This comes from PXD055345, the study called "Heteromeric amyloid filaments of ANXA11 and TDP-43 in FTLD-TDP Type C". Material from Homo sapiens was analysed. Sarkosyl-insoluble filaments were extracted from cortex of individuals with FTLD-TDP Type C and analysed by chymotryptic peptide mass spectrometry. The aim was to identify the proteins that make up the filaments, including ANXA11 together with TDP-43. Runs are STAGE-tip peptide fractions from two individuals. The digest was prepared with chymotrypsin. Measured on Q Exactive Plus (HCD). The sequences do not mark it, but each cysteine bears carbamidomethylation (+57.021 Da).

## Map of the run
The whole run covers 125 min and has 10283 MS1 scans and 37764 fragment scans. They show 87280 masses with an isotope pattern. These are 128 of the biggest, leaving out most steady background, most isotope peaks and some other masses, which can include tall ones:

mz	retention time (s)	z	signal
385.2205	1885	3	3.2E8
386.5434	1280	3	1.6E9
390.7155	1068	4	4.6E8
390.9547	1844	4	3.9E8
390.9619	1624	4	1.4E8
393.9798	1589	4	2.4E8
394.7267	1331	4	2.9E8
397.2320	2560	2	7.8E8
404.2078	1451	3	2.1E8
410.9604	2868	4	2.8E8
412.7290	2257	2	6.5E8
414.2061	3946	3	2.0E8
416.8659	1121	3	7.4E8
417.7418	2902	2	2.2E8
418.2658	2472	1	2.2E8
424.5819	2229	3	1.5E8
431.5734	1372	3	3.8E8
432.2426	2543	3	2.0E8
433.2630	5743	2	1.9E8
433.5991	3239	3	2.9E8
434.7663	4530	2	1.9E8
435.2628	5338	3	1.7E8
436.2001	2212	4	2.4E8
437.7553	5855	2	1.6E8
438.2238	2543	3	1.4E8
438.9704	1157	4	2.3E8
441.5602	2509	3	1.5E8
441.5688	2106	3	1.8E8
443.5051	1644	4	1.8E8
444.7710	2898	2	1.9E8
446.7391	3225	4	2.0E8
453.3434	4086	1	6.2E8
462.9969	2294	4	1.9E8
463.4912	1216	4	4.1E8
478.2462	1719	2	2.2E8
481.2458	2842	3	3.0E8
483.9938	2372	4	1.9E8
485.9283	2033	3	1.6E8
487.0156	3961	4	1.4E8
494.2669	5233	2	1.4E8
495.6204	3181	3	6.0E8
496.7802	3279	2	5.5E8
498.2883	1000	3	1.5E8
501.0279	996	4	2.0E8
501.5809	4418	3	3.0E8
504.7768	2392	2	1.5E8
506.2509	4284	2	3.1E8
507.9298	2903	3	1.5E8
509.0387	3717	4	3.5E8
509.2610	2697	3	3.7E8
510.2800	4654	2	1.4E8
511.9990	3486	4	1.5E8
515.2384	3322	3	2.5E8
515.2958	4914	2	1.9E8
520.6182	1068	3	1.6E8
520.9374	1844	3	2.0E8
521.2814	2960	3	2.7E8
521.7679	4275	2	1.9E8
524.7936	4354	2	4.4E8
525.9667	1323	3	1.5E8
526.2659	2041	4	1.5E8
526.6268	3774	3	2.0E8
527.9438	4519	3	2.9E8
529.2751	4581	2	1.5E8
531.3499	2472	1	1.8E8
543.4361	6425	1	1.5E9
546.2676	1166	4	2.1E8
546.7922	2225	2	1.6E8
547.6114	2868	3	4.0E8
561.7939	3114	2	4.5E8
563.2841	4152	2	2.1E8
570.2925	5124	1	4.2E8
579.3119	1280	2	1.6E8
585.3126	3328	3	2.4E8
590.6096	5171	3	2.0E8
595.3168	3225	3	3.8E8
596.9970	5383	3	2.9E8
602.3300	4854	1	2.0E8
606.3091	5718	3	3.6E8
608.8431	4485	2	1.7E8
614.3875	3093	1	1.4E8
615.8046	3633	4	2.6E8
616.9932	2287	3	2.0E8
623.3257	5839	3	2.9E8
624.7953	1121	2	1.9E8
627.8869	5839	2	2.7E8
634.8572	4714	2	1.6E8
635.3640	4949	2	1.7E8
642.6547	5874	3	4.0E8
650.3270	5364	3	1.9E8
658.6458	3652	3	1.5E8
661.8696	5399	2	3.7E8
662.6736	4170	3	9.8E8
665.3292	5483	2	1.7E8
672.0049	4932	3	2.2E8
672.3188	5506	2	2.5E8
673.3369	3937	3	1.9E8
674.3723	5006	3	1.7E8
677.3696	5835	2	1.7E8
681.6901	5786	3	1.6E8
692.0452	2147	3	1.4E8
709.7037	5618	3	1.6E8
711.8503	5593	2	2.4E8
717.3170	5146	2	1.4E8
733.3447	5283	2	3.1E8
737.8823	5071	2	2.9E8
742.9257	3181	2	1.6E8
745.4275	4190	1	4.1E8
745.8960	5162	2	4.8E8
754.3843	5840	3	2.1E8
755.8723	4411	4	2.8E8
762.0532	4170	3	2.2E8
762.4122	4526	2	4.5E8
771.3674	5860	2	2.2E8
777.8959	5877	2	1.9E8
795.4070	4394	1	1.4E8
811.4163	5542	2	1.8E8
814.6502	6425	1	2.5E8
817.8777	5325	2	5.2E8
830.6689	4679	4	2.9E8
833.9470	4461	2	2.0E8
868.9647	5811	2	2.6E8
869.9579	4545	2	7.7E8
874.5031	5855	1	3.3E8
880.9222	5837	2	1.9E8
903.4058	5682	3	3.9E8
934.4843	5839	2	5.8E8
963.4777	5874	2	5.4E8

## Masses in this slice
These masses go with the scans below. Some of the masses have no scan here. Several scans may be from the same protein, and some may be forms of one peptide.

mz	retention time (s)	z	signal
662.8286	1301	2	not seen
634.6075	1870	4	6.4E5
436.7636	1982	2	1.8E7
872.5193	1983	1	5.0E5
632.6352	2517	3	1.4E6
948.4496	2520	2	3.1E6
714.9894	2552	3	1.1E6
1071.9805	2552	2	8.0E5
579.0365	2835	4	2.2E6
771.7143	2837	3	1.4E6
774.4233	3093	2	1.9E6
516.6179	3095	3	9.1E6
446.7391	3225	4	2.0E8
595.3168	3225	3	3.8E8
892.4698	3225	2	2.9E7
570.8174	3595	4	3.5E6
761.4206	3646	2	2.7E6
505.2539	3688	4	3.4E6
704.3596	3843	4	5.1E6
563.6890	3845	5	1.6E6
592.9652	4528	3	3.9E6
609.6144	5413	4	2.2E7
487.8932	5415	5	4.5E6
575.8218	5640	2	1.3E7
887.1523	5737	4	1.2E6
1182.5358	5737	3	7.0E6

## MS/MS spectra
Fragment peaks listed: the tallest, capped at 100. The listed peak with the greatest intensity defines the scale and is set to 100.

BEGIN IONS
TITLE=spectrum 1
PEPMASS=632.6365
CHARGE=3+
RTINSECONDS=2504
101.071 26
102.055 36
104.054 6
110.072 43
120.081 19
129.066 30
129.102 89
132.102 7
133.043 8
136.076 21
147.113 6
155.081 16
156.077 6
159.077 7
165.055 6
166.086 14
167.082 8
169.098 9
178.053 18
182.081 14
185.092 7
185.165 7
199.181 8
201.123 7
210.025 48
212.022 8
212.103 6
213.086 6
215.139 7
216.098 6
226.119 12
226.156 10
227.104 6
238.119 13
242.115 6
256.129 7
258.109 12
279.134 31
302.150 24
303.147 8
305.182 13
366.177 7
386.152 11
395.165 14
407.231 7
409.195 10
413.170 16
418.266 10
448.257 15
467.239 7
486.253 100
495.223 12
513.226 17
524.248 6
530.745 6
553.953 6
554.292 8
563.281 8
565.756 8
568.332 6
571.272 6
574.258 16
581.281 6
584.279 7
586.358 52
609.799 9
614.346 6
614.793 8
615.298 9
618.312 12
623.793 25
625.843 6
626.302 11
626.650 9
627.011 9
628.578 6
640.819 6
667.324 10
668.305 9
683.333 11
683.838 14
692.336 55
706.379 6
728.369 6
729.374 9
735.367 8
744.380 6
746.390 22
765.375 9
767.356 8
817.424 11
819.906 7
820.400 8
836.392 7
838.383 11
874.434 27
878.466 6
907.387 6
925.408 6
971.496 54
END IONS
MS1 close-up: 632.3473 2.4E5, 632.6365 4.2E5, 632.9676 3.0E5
Plausible peptides:
- GAEPSAPGGGGSPGACPALGTK - near certain
Fragment matches:
a2 101.071
immonium E 102.055
b2 129.066
y1-18 129.102
immonium C(cam) 133.043
y1 147.113
y4-17^2 201.123
internal PGG 212.103
internal APG 226.119
internal PSA-18 238.119
internal GSP 242.115
internal PSA 256.129
b3 258.109
y3 305.182
internal PGAC 386.152
y4 418.266
y10^2 486.253
b6-18 495.223
b6 513.226
y6 586.358
y14^2 615.298
y16-18^2 683.333
y16-18^2 iso1 683.838
y16^2 692.336
y7-18 728.369
y7 746.390
y8 817.424
y19^2 819.906
y19^2 iso1 820.400
b11 838.383
y9 874.434
b12-18 907.387
b12 925.408
y10 971.496

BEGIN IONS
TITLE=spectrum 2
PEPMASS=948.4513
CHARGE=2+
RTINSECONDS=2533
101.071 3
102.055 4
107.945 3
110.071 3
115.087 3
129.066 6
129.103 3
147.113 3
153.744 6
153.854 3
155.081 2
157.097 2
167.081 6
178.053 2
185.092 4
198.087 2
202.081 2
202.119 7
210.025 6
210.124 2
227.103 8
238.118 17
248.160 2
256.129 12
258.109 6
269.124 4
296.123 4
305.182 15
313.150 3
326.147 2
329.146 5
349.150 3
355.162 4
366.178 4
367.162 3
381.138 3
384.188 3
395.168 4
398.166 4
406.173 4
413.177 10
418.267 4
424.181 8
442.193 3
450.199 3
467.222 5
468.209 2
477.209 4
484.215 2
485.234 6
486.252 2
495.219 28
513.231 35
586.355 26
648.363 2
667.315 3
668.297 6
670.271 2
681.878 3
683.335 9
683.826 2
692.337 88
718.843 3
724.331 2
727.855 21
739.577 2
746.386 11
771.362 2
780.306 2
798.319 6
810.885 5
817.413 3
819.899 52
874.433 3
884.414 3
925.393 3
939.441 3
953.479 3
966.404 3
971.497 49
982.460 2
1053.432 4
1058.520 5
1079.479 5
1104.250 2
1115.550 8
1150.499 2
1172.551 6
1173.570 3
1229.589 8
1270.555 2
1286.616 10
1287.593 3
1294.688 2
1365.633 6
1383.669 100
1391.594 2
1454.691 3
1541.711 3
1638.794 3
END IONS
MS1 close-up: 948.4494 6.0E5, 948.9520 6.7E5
The same neutral mass as scan 1, in a different charge state and at about the same time. The peaks in common include that scan's y4, y6, y7, y8, y9, y10, y16^2 and y19^2.
Plausible peptides:
- GAEPSAPGGGGSPGACPALGTK - near certain
Fragment matches:
a2 101.071
immonium E 102.055
b2 129.066
y1-18 129.103
y1 147.113
internal PG 155.081
internal PS-28 157.097
internal PS-18 167.081
internal PS 185.092
internal GGS 202.081
internal EP 227.103
internal PSA-18 238.118
y2 248.160
internal PSA 256.129
b3 258.109
internal PGGG 269.124
y3 305.182
internal SAPG 313.150
internal PGGGG 326.147
b4 355.162
internal PGGGGS 413.177
y4 418.267
b5-18 424.181
b5 442.193
internal PSAPGG 467.222
a6 485.234
b6-18 495.219
b6 513.231
y6 586.355
b8 667.315
y16-18^2 683.335
y16-17^2 683.826
y16^2 692.337
y17-18^2 718.843
b9 724.331
y17^2 727.855
y7 746.386
y18^2 771.362
y19-18^2 810.885
y8 817.413
y19^2 819.899
y9 874.433
y20^2 884.414
b12 925.393
prec-18^2 939.441
y10-18 953.479
y10 971.497
y11 1058.520
b14 1079.479
y12 1115.550
b15 1150.499
y14 1229.589
y15 1286.616
y16 1383.669
y17 1454.691
y19 1638.794

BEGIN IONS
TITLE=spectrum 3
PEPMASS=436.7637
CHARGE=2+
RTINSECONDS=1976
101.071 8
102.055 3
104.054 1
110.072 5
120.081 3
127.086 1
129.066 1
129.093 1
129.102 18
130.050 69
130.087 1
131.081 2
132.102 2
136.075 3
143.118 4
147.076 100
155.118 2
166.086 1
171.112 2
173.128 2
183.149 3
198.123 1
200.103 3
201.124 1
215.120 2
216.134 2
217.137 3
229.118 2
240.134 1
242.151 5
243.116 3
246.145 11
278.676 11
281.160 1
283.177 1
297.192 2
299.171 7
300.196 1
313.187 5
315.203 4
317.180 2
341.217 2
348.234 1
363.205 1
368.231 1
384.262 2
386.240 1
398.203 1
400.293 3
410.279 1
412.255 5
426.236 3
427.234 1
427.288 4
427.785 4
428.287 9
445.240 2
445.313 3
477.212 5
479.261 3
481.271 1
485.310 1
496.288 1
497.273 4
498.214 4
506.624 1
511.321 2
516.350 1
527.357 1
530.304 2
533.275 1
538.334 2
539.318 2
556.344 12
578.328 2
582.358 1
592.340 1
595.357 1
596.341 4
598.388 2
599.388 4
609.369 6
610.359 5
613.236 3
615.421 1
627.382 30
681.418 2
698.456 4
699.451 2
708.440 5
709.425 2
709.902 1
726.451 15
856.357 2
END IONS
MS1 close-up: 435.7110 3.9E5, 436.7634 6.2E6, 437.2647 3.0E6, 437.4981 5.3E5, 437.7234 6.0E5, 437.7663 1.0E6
Plausible peptides:
- KSVIQAVQ - near certain
Fragment matches:
immonium Q 101.071
y1-18 129.066
y1-17 130.050
internal AV-28 143.118
y1 147.076
internal AV 171.112
b2-18 198.123
internal QA 200.103
b2 216.134
y2-17 229.118
internal IQ 242.151
y2 246.145
b5^2 278.676
b3-18 297.192
y3-18 299.171
internal IQA 313.187
b3 315.203
y3 317.180
internal VIQ 341.217
a4 400.293
b4-18 410.279
internal VIQA 412.255
b4 428.287
y4 445.240
b5-18 538.334
b5-17 539.318
b5 556.344
a6 599.388
b6-18 609.369
b6-17 610.359
b6 627.382
a7 698.456
b7-18 708.440
b7-17 709.425
b7 726.451

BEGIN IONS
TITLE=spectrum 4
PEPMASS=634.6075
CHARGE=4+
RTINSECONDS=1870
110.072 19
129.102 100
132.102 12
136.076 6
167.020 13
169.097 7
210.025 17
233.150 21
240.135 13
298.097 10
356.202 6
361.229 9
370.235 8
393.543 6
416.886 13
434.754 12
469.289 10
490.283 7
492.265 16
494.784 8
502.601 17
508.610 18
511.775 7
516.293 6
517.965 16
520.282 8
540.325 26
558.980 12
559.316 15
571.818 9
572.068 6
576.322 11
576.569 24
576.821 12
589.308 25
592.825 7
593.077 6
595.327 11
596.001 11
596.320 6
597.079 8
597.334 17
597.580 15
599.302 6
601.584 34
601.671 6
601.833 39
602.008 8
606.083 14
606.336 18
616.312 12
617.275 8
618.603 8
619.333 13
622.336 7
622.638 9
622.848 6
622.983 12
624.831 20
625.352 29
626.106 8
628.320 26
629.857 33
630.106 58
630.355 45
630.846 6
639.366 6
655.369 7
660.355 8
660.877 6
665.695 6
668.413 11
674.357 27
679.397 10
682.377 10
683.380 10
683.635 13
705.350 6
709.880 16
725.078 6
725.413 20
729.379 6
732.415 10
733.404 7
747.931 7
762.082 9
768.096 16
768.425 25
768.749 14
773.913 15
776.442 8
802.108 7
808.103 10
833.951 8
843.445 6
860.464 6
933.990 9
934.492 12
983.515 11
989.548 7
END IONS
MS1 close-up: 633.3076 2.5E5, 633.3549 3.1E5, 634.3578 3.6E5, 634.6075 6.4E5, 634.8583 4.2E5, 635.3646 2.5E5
Plausible peptides:
- RAQLAKAEDGHAVAKKQLEKETL picked at isotope +1 - near certain
Fragment matches:
immonium H 110.072
y1 132.102
y2 233.150
b3 356.202
b7-18^2 361.229
b7^2 370.235
b12^3 416.886
b8^2 434.754
b4 469.289
y4 490.283
b9^2 492.265
y8^2 494.784
b10-18^2 511.775
b15^3 516.293
y14^3 517.965
b5 540.325
b16^3 558.980
b16^3 iso1 559.316
b11^2 589.308
y22^4 595.327
b17^3 601.671
b17^3 iso1 602.008
b12-17^2 616.312
y5 619.333
b12^2 624.831
prec-18^4 629.857
prec-17^4 630.106
prec-17^4 iso1 630.355
b18^3 639.366
y18^3 665.695
b6 668.413
b13^2 674.357
y12^2 679.397
b19^3 682.377
b14^2 709.880
b20^3 725.078
b20^3 iso1 725.413
y6 732.415
y13^2 747.931
b21^3 768.096
b21^3 iso1 768.425
b15^2 773.913
y14^2 776.442
y15^2 833.951
y7-17 843.445
y7 860.464
y17^2 933.990
y17^2 iso1 934.492
b9 983.515
y18-17^2 989.548

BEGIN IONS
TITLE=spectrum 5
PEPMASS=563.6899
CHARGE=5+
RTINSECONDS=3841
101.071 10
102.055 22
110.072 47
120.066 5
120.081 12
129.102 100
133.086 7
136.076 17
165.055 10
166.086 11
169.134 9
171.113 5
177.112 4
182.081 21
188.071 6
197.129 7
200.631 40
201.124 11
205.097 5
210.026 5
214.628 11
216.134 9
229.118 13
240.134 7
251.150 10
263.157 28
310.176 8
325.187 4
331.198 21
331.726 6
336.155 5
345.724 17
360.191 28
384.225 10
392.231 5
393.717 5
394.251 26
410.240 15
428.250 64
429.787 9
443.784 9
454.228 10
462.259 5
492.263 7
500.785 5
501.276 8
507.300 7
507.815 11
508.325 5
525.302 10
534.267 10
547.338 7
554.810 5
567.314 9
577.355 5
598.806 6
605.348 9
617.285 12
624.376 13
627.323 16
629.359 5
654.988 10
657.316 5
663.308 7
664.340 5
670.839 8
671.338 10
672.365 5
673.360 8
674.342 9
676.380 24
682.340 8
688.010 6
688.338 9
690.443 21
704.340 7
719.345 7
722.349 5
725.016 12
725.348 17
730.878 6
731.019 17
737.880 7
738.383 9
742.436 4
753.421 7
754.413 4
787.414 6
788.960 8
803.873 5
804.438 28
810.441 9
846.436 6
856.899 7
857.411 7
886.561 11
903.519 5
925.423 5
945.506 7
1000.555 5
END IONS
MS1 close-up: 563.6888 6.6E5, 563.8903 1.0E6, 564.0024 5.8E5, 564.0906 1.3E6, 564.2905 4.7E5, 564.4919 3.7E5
Plausible peptides:
- KTTPPVEVLHENESGGSEIKDIGSKY - near certain
Fragment matches:
immonium E 102.055
immonium H 110.072
immonium Y 136.076
y1 182.081
b4^2 214.628
b5^2 263.157
y2 310.176
b3 331.198
b4-18 410.240
b4 428.250
y4 454.228
y8^2 462.259
b13^3 492.263
b5-18 507.300
b5 525.302
y5 567.314
y11^2 598.806
y17^3 617.285
b6 624.376
y12^2 627.323
y18^3 654.988
y6-18 664.340
y13^2 670.839
y13^2 iso1 671.338
b12^2 673.360
y6 682.340
y19^3 688.010
y19^3 iso1 688.338
y20^3 731.019
b13^2 737.880
b13^2 iso1 738.383
b7 753.421
y7 810.441
y16^2 856.899
y17^2 925.423

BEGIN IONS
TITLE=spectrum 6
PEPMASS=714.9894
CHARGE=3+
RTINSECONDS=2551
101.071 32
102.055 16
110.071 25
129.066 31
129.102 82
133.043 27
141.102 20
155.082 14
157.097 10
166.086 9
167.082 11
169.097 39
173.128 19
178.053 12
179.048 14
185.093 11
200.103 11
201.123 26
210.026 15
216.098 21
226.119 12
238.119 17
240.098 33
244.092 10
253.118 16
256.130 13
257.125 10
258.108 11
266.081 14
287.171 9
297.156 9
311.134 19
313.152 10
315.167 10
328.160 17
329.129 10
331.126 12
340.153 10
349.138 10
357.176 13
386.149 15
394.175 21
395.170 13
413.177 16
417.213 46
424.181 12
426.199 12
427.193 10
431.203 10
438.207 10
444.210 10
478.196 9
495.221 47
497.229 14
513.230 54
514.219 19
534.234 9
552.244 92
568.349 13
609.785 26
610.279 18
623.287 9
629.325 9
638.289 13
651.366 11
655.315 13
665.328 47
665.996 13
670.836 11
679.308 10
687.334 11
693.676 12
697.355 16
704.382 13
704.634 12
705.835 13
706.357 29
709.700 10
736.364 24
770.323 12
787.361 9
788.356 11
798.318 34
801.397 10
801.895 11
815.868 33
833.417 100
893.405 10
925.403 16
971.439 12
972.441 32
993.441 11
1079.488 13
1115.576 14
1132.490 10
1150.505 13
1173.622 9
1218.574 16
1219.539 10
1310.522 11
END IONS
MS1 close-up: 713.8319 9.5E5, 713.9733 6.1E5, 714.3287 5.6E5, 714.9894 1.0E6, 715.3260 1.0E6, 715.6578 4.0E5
Relative to scan 2, the neutral mass is about 247.06 Da heavier. Shared peaks include scan 2's b2, b3, b6, b12, b14 and b15. Shifted by that mass: scan 2's y1 to 394.175 (y3 here), y2 to 495.221 (y4 here), y3 to 552.244 (y5 here), y4 to 665.328 (y6 here), y6 to 833.417 (y8 here).
Plausible peptides:
- GAEPSAPGGGGSPGACPALGTKSC - near certain
Fragment matches:
a2 101.071
immonium E 102.055
b2 129.066
immonium C(cam) 133.043
internal AP-28 141.102
internal PG 155.082
internal PS-28 157.097
internal PS-18 167.082
internal AP 169.097
y1 179.048
internal PS 185.093
internal APG 226.119
internal PSA-18 238.119
b3-18 240.098
internal PSA 256.130
b3 258.108
y2 266.081
internal GTK 287.171
internal SAPG 313.152
internal ACP 329.129
internal PGAC 386.149
y3 394.175
internal PGGGGS 413.177
y8^2 417.213
b5-18 424.181
y4-17 478.196
y4 495.221
y9^2 497.229
b6 513.230
y5-18 534.234
y5 552.244
y12^2 609.785
b7 610.279
y6 665.328
y7 736.364
y18^2 815.868
y8 833.417
b12 925.403
y9 993.441
b14 1079.488
b15-18 1132.490
b15 1150.505
y12 1218.574

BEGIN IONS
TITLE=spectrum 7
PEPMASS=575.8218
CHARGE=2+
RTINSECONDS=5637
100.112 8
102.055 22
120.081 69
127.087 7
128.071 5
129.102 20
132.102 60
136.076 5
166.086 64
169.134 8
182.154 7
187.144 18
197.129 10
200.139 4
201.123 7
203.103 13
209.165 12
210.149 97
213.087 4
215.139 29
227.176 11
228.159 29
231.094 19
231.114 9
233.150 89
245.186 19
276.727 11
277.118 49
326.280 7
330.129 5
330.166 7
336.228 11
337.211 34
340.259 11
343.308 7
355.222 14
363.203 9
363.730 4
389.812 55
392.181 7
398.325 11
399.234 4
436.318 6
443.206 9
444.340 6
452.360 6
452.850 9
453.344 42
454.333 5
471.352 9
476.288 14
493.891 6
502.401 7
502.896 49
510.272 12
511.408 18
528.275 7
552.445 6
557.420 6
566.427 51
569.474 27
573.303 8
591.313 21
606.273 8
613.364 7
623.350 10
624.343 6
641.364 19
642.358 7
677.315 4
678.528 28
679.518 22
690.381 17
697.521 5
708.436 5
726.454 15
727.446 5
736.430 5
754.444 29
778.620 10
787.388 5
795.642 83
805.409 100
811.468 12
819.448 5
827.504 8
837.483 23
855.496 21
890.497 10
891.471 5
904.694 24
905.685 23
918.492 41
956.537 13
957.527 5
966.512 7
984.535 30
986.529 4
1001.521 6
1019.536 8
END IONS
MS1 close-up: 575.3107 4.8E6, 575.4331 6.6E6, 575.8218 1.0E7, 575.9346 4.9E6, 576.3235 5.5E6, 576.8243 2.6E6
Plausible peptides:
- KAYLDVDITL - near certain
Fragment matches:
y1 132.102
immonium Y 136.076
b2 200.139
y2-18 215.139
y2 233.150
internal DVD 330.129
internal DIT 330.166
b3 363.203
internal YLD 392.181
b4 476.288
b9^2 510.272
b5-18 573.303
b5 591.313
b6 690.381
b7 805.409
a8 890.497
b8 918.492
b9-18 1001.521
b9 1019.536

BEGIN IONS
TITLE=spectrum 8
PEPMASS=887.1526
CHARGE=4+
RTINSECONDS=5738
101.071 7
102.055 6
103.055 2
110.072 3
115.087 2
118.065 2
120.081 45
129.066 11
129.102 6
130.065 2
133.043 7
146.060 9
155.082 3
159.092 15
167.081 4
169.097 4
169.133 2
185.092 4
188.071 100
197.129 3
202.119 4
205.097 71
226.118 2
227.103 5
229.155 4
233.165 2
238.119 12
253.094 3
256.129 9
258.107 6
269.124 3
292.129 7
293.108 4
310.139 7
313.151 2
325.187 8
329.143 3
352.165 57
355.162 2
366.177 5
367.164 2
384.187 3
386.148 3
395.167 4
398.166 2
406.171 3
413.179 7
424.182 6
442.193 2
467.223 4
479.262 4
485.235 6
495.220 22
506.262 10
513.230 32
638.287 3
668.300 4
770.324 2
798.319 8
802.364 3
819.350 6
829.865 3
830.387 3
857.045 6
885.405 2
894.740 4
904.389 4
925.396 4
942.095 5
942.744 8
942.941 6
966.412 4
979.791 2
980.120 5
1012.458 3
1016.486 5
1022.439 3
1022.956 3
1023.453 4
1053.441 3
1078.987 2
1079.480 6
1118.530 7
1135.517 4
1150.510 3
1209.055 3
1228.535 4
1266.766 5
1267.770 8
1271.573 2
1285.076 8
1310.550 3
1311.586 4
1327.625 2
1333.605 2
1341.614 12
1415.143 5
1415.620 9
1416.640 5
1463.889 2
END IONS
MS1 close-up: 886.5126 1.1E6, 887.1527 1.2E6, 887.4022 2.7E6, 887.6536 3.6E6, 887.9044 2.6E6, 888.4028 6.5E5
Compared with scan 6, the neutral mass is about 1402.63 Da heavier. The peaks in common include scan 6's b2, b3, b6, b12, b14 and b15. Shifted by that mass, divided by the ion's charge: scan 6's y8^2 to 1118.530 (y20^2 here).
Plausible peptides:
- GAEPSAPGGGGSPGACPALGTKSCSSSCAVHDLIFW - very likely
Fragment matches:
a2 101.071
immonium E 102.055
immonium H 110.072
immonium F 120.081
b2 129.066
immonium C(cam) 133.043
immonium W 159.092
y1 205.097
internal APG 226.118
internal PSA-18 238.119
internal PSA 256.129
b3 258.107
internal PGGG 269.124
internal SAPG 313.151
y2 352.165
b4 355.162
internal HDL 366.177
internal PGAC 386.148
internal PGGGGS 413.179
b5-18 424.182
b5 442.193
internal PSAPGG 467.223
internal HDLI 479.262
a6 485.235
b6-18 495.220
b6 513.230
b12 925.396
b14 1079.480
y20^2 1118.530
b15 1150.510
b16 1310.550

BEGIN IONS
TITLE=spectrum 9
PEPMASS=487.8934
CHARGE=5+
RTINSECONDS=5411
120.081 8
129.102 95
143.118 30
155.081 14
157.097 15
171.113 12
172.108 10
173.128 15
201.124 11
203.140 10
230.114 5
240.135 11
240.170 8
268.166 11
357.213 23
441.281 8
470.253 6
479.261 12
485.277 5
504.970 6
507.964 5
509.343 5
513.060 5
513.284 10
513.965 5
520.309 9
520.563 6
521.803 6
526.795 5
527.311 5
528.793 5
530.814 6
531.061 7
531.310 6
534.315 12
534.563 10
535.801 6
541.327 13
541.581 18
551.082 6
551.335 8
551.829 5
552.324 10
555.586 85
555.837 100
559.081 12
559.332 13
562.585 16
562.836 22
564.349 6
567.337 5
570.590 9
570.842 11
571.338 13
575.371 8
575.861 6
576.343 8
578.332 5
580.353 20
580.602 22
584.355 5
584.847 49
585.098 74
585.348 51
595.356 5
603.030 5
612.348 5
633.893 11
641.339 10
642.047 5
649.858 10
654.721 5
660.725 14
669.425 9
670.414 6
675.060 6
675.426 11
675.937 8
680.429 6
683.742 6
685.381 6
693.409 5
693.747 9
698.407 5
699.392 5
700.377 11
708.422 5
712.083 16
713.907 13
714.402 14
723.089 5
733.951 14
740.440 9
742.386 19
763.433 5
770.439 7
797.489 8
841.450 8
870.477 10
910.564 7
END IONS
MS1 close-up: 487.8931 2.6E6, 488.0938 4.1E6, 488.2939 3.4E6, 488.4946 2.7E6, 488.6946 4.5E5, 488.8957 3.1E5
Plausible peptides:
- VGIARDQTKSIVEKIQAKLPGIA - near certain
Fragment matches:
a2 129.102
b2 157.097
y2 203.140
y4 357.213
b9^2 485.277
b10^2 528.793
y11^2 584.355
b6 612.348
y12^2 633.893
y7 669.425
b19^3 693.747
b13^2 699.392
y14^2 733.951
b14^2 763.433
y8 797.489
b8 841.450
y9 910.564

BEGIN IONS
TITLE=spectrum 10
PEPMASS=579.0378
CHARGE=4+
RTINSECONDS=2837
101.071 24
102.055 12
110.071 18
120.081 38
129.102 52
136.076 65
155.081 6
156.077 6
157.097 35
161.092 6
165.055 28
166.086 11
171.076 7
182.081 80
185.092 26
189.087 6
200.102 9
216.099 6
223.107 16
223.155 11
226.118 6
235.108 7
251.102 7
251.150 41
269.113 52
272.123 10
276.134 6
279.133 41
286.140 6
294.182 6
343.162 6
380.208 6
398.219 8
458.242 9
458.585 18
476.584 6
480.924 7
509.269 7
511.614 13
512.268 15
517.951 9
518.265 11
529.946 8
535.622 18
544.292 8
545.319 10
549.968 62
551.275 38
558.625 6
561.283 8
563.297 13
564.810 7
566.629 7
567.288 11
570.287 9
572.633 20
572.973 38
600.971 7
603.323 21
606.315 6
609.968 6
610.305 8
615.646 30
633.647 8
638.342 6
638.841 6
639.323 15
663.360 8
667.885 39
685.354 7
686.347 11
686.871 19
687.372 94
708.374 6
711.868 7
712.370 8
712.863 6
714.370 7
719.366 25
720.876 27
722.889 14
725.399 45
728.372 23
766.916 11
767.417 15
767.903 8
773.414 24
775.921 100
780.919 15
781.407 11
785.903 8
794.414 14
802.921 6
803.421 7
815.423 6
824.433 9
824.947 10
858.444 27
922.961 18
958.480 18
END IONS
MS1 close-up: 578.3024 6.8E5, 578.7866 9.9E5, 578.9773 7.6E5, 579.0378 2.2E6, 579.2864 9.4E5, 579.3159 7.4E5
Plausible peptides:
- SGNKADLANKRAVDFQEAQSY picked at isotope +1 - near certain
Fragment matches:
immonium Q 101.071
immonium E 102.055
immonium F 120.081
immonium Y 136.076
y1 182.081
y2-18 251.102
y2 269.113
internal AVD 286.140
b5 458.242
b14^3 480.924
b15^3 529.946
b16^3 572.633
b17^3 615.646
b18^3 639.323
b13^2 663.360
y18^3 685.354
b7 686.347
b14-18^2 711.868
b14-17^2 712.370
b14^2 720.876
b15-17^2 785.903
b15^2 794.414
b16^2 858.444
b17^2 922.961
b18^2 958.480

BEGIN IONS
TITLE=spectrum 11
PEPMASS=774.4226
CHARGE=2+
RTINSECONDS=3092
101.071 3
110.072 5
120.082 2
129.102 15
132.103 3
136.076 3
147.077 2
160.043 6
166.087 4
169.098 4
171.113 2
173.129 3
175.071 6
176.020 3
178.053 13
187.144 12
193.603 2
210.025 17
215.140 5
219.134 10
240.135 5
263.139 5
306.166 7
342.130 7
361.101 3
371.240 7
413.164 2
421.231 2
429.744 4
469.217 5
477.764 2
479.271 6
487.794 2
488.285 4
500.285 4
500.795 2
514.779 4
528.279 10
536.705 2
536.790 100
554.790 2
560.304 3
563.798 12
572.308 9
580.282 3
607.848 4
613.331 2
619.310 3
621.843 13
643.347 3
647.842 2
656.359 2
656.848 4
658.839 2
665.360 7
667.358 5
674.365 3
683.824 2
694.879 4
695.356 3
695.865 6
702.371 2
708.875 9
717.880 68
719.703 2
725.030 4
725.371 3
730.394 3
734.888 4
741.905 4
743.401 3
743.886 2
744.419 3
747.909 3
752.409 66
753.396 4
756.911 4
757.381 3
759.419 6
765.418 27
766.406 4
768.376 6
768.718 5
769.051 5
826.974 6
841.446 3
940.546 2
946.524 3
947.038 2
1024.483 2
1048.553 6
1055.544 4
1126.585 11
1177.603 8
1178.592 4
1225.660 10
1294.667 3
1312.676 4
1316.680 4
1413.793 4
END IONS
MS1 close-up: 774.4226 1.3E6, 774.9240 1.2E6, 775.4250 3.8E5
Plausible peptides:
- TIRETTRVDAVSSL - near certain
Fragment matches:
y1 132.103
internal SS-28 147.077
internal AV 171.113
internal SS 175.071
a2 187.144
b2 215.140
y2 219.134
y3 306.166
b3 371.240
b7-17^2 421.231
b7^2 429.744
b8^2 479.271
b4 500.285
b9-17^2 528.279
b9^2 536.790
b10-17^2 563.798
b10^2 572.308
b11-17^2 613.331
b11^2 621.843
b12-18^2 656.359
b12-17^2 656.848
y12-17^2 658.839
b12^2 665.360
y12^2 667.358
b6 702.371
b13^2 708.875
prec-18^2 765.418
b7-17 841.446
y10 1048.553
b9-17 1055.544
b10-17 1126.585
y11 1177.603
b11-17 1225.660
b12-17 1312.676
y12-17 1316.680

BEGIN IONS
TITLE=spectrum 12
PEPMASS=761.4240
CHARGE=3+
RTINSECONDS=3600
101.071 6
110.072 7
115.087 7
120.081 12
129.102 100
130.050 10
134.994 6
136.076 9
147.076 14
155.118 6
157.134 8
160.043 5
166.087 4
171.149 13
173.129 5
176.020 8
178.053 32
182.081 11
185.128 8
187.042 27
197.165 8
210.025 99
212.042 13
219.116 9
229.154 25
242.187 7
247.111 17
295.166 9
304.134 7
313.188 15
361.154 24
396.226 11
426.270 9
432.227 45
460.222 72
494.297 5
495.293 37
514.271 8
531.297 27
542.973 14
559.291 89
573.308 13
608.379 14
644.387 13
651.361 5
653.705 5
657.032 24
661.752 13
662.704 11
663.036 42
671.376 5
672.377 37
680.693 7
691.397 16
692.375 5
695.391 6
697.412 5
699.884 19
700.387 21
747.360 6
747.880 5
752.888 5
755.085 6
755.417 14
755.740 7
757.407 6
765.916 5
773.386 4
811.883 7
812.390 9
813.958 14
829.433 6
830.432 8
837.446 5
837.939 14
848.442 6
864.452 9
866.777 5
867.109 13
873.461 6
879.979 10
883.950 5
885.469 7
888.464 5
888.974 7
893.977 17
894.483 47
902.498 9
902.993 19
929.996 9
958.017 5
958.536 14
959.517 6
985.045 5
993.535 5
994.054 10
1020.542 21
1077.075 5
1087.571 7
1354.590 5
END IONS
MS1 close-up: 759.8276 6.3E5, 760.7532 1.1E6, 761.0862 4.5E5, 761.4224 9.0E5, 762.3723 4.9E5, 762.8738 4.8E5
Plausible peptides:
- KISEKEEVTTREVSGIKALY picked at isotope +2 - very likely
Fragment matches:
immonium Y 136.076
y1 182.081
b2 242.187
y2 295.166
y4 494.297
b9-17^2 514.271
b10^2 573.308
b11^2 651.361
prec-17^3 755.085
prec-17^3 iso1 755.417
b15^2 837.446
b16-17^2 885.469
b16^2 893.977
b16^2 iso1 894.483
y16-18^2 902.993
b17^2 958.017
b18-17^2 985.045
b18^2 993.535

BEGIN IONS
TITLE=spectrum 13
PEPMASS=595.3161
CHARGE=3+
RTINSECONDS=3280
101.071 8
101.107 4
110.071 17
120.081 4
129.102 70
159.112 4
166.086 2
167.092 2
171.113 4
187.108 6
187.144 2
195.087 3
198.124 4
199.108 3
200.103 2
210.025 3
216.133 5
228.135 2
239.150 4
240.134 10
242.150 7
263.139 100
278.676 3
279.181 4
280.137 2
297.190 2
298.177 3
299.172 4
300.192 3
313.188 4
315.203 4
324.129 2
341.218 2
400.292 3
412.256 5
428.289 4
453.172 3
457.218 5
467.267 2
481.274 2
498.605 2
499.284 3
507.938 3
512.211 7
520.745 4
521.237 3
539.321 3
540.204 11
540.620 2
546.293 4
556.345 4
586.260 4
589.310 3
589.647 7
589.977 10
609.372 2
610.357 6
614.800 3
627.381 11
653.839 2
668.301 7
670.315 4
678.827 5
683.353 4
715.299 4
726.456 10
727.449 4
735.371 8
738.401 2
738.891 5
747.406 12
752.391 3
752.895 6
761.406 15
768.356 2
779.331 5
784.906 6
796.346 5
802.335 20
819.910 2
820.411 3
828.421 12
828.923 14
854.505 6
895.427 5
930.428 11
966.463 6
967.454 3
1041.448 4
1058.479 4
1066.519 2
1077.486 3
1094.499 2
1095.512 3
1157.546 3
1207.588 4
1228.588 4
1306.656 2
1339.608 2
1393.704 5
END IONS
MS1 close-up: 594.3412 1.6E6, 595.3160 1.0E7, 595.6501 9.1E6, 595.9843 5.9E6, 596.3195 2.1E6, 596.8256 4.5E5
Relative to scan 3, this peptide measures about 911.41 Da heavier. The peaks in common include that scan's b2, b3, b4, b5, b5^2, b6 and b7. Shifted by that mass: that scan's y1 to 1058.479 (y9 here), y2 to 1157.546 (y10 here), y3 to 1228.588 (y11 here).
Plausible peptides:
- KSVIQAVQKSEEGHPF - very likely
- KSVLQAVQKTDEGHPF - long shot
Fragment matches under the best match:
immonium Q 101.071
a1 101.107
immonium H 110.071
immonium F 120.081
internal SV-28 159.112
y1 166.086
internal GH-28 167.092
internal AV 171.113
internal SV 187.108
internal GH 195.087
b2-18 198.124
b2-17 199.108
internal QA 200.103
b2 216.133
internal VQ 228.135
internal IQ 242.150
y2 263.139
b5^2 278.676
b3-18 297.190
b3-17 298.177
internal QAV 299.172
internal SVI 300.192
internal IQA 313.188
b3 315.203
internal EGH 324.129
internal VIQ 341.218
a4 400.292
internal VIQA 412.256
b4 428.289
internal EEGH 453.172
y4 457.218
y9-18^2 520.745
y9-17^2 521.237
b5-17 539.321
b5 556.345
y5 586.260
prec-18^3 589.310
prec-17^3 589.647
prec-17^3 iso1 589.977
b6-18 609.372
b6-17 610.357
y11^2 614.800
b6 627.381
y12-17^2 670.315
y12^2 678.827
y6 715.299
b7 726.456
y13^2 735.371
b14-18^2 752.391
b14-17^2 752.895
b14^2 761.406
y14^2 784.906
y7 802.335
y15-17^2 819.910
y15-17^2 iso1 820.411
y15^2 828.421
y15^2 iso1 828.923
b8 854.505
y8 930.428
y9-17 1041.448
y9 1058.479
y10 1157.546
y11 1228.588
y12-17 1339.608

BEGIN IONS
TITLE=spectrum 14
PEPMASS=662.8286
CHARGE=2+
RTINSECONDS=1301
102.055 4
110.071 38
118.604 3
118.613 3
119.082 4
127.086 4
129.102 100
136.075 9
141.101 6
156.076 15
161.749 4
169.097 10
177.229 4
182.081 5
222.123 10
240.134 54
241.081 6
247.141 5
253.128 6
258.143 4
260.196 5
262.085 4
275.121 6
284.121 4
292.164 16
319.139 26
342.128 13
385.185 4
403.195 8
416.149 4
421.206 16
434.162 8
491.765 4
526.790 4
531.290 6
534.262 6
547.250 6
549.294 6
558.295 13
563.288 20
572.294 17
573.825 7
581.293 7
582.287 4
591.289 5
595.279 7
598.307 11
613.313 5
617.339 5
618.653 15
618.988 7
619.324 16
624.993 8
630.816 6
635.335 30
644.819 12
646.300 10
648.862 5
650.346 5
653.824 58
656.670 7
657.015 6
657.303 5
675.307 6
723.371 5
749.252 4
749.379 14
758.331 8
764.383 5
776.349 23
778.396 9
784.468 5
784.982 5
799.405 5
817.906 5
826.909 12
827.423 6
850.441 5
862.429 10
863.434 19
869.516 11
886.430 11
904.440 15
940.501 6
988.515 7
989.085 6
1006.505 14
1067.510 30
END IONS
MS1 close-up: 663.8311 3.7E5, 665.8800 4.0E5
Plausible peptides:
- EKYKTQIDHY - near certain
Fragment matches:
a1 102.055
immonium H 110.071
immonium Y 136.075
y1 182.081
b2-18 240.134
b2 258.143
internal KY 292.164
y2 319.139
b3-18 403.195
y3-18 416.149
b3 421.206
y3 434.162
b4-18 531.290
y8^2 534.262
y4 547.250
b4 549.294
b9-18^2 563.288
b9^2 572.294
y9^2 598.307
b5 650.346
prec-18^2 653.824
y5-18 657.303
y5 675.307
y6-18 758.331
y6 776.349
b6 778.396
y7-18 886.430
y7 904.440
b8-18 988.515
b8 1006.505
y8 1067.510

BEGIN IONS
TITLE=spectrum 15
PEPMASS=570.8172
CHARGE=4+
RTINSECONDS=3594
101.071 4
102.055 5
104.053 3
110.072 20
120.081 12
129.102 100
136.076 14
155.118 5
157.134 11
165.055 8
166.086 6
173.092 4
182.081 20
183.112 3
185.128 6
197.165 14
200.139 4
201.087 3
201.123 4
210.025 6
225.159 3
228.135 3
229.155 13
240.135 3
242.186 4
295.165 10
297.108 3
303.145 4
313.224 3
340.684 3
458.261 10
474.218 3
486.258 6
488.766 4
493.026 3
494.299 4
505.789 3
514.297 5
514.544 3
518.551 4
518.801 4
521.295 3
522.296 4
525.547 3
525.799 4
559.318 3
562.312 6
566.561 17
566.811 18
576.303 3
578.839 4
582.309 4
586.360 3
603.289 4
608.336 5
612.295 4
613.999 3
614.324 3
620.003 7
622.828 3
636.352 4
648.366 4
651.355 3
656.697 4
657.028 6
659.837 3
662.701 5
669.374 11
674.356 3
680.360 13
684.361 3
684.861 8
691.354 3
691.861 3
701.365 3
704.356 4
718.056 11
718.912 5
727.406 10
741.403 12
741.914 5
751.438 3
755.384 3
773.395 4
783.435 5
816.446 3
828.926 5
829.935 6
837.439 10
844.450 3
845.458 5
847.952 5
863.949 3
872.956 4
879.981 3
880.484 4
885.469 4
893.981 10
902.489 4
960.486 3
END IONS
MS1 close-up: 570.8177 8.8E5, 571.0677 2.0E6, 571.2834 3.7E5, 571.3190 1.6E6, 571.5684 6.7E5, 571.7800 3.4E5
Plausible peptides:
- KISEKEEVTTREVSGIKALY - near certain
Fragment matches:
immonium E 102.055
immonium Y 136.076
y1 182.081
b2-17 225.159
b2 242.186
y2 295.165
internal IKA 313.224
b4 458.261
internal SEKE 474.218
internal KEEV 486.258
y17^4 488.766
y4 494.299
y10-18^2 559.318
prec-17^4 566.561
prec-17^4 iso1 566.811
b5 586.360
y16^3 608.336
b11^2 651.355
b18^3 662.701
y12^2 669.374
y18^3 680.360
y19^3 718.056
y13^2 718.912
y7 751.438
y14^2 783.435
b15-17^2 828.926
b15^2 837.439
y15^2 847.952
b16-17^2 885.469
b16^2 893.981

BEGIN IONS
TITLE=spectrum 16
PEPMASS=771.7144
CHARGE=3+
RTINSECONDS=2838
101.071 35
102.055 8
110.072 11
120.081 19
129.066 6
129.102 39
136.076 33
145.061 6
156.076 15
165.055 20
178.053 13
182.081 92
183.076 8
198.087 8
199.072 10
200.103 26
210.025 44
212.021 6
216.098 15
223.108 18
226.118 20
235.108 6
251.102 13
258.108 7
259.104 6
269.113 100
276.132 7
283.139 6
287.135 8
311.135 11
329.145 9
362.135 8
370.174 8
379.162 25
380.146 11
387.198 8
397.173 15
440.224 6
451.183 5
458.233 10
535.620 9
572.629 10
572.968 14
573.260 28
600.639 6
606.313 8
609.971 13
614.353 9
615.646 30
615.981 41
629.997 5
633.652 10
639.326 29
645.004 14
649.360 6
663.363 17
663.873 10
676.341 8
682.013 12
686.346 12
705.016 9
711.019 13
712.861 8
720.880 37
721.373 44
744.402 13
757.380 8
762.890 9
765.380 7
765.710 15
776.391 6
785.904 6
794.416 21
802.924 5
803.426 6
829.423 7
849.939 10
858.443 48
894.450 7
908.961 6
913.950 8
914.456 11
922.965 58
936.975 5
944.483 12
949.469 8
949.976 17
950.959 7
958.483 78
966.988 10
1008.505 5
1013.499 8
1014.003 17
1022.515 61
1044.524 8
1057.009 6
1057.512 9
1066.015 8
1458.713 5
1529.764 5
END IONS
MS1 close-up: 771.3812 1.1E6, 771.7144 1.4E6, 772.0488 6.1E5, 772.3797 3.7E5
Plausible peptides:
- SGNKADLANKRAVDFQEAQSY picked at isotope +1 - near certain
Fragment matches:
immonium Q 101.071
immonium E 102.055
immonium F 120.081
immonium Y 136.076
b2 145.061
y1 182.081
internal QS-18 198.087
internal AQ 200.103
internal QS 216.098
y2-18 251.102
internal QE 258.108
b3 259.104
y2 269.113
internal FQ 276.132
b6^2 287.135
internal QEA-18 311.135
internal QEA 329.145
b4-17 370.174
y3-18 379.162
y3-17 380.146
b4 387.198
y3 397.173
b5-18 440.224
y4-17 451.183
b5 458.233
b6 573.260
b13^2 663.363
b7 686.346
b14^2 720.880
b8 757.380
prec-18^3 765.380
prec-17^3 765.710
b15-17^2 785.904
b15^2 794.416
b16-17^2 849.939
b16^2 858.443
b17-18^2 913.950
b17-17^2 914.456
b17^2 922.965
b18-18^2 949.469
b18-17^2 949.976
b18^2 958.483
b19-18^2 1013.499
b19-17^2 1014.003
b19^2 1022.515
b20-17^2 1057.512

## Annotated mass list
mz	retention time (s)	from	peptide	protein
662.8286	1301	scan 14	EKYKTQIDHY	RTN3
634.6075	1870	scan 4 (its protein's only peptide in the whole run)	RAQLAKAEDGHAVAKKQLEKETL picked at isotope +1	LMNB2 (rests on one peptide)
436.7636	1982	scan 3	KSVIQAVQ	RTN3 (or a close relative)
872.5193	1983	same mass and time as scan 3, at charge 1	KSVIQAVQ	RTN3 (or a close relative)
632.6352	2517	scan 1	GAEPSAPGGGGSPGACPALGTK	RTN3
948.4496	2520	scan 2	GAEPSAPGGGGSPGACPALGTK	RTN3
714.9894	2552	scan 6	GAEPSAPGGGGSPGACPALGTKSC	RTN3
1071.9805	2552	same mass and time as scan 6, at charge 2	GAEPSAPGGGGSPGACPALGTKSC	RTN3
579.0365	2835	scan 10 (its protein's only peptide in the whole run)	SGNKADLANKRAVDFQEAQSY picked at isotope +1	RAB5A (rests on one peptide)
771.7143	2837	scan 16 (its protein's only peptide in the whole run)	SGNKADLANKRAVDFQEAQSY picked at isotope +1	RAB5A (rests on one peptide)
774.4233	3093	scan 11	TIRETTRVDAVSSL	RTN3
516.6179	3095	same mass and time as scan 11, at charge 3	TIRETTRVDAVSSL	RTN3
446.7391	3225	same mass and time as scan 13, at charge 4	KSVIQAVQKSEEGHPF	RTN3
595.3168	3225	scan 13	KSVIQAVQKSEEGHPF	RTN3
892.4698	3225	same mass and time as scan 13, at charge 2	KSVIQAVQKSEEGHPF	RTN3
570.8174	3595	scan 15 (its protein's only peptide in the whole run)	KISEKEEVTTREVSGIKALY	LMNB2 (rests on one peptide)
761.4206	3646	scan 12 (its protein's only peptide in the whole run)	KISEKEEVTTREVSGIKALY picked at isotope +2	LMNB2 (rests on one peptide)
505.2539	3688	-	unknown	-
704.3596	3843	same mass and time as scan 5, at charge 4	KTTPPVEVLHENESGGSEIKDIGSKY	RTN3
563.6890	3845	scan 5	KTTPPVEVLHENESGGSEIKDIGSKY	RTN3
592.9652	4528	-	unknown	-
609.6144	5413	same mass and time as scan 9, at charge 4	VGIARDQTKSIVEKIQAKLPGIA	RTN3
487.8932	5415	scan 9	VGIARDQTKSIVEKIQAKLPGIA	RTN3
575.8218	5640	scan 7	KAYLDVDITL	RTN3
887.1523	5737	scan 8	GAEPSAPGGGGSPGACPALGTKSCSSSCAVHDLIFW	a variant or close relative of RTN3
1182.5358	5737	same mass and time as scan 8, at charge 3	GAEPSAPGGGGSPGACPALGTKSCSSSCAVHDLIFW	a variant or close relative of RTN3

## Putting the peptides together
- Scans 1, 2, 3, 5, 6, 7, 8, 9, 11, 13 and 14: 10 peptides of Reticulon-3 (RTN3, O95197) or of its close relatives.
- Scans 4, 12 and 15: 2 peptides of Lamin-B2 (LMNB2, Q03252). These scans cover residues 77-96 and 181-203 of its 620 residues.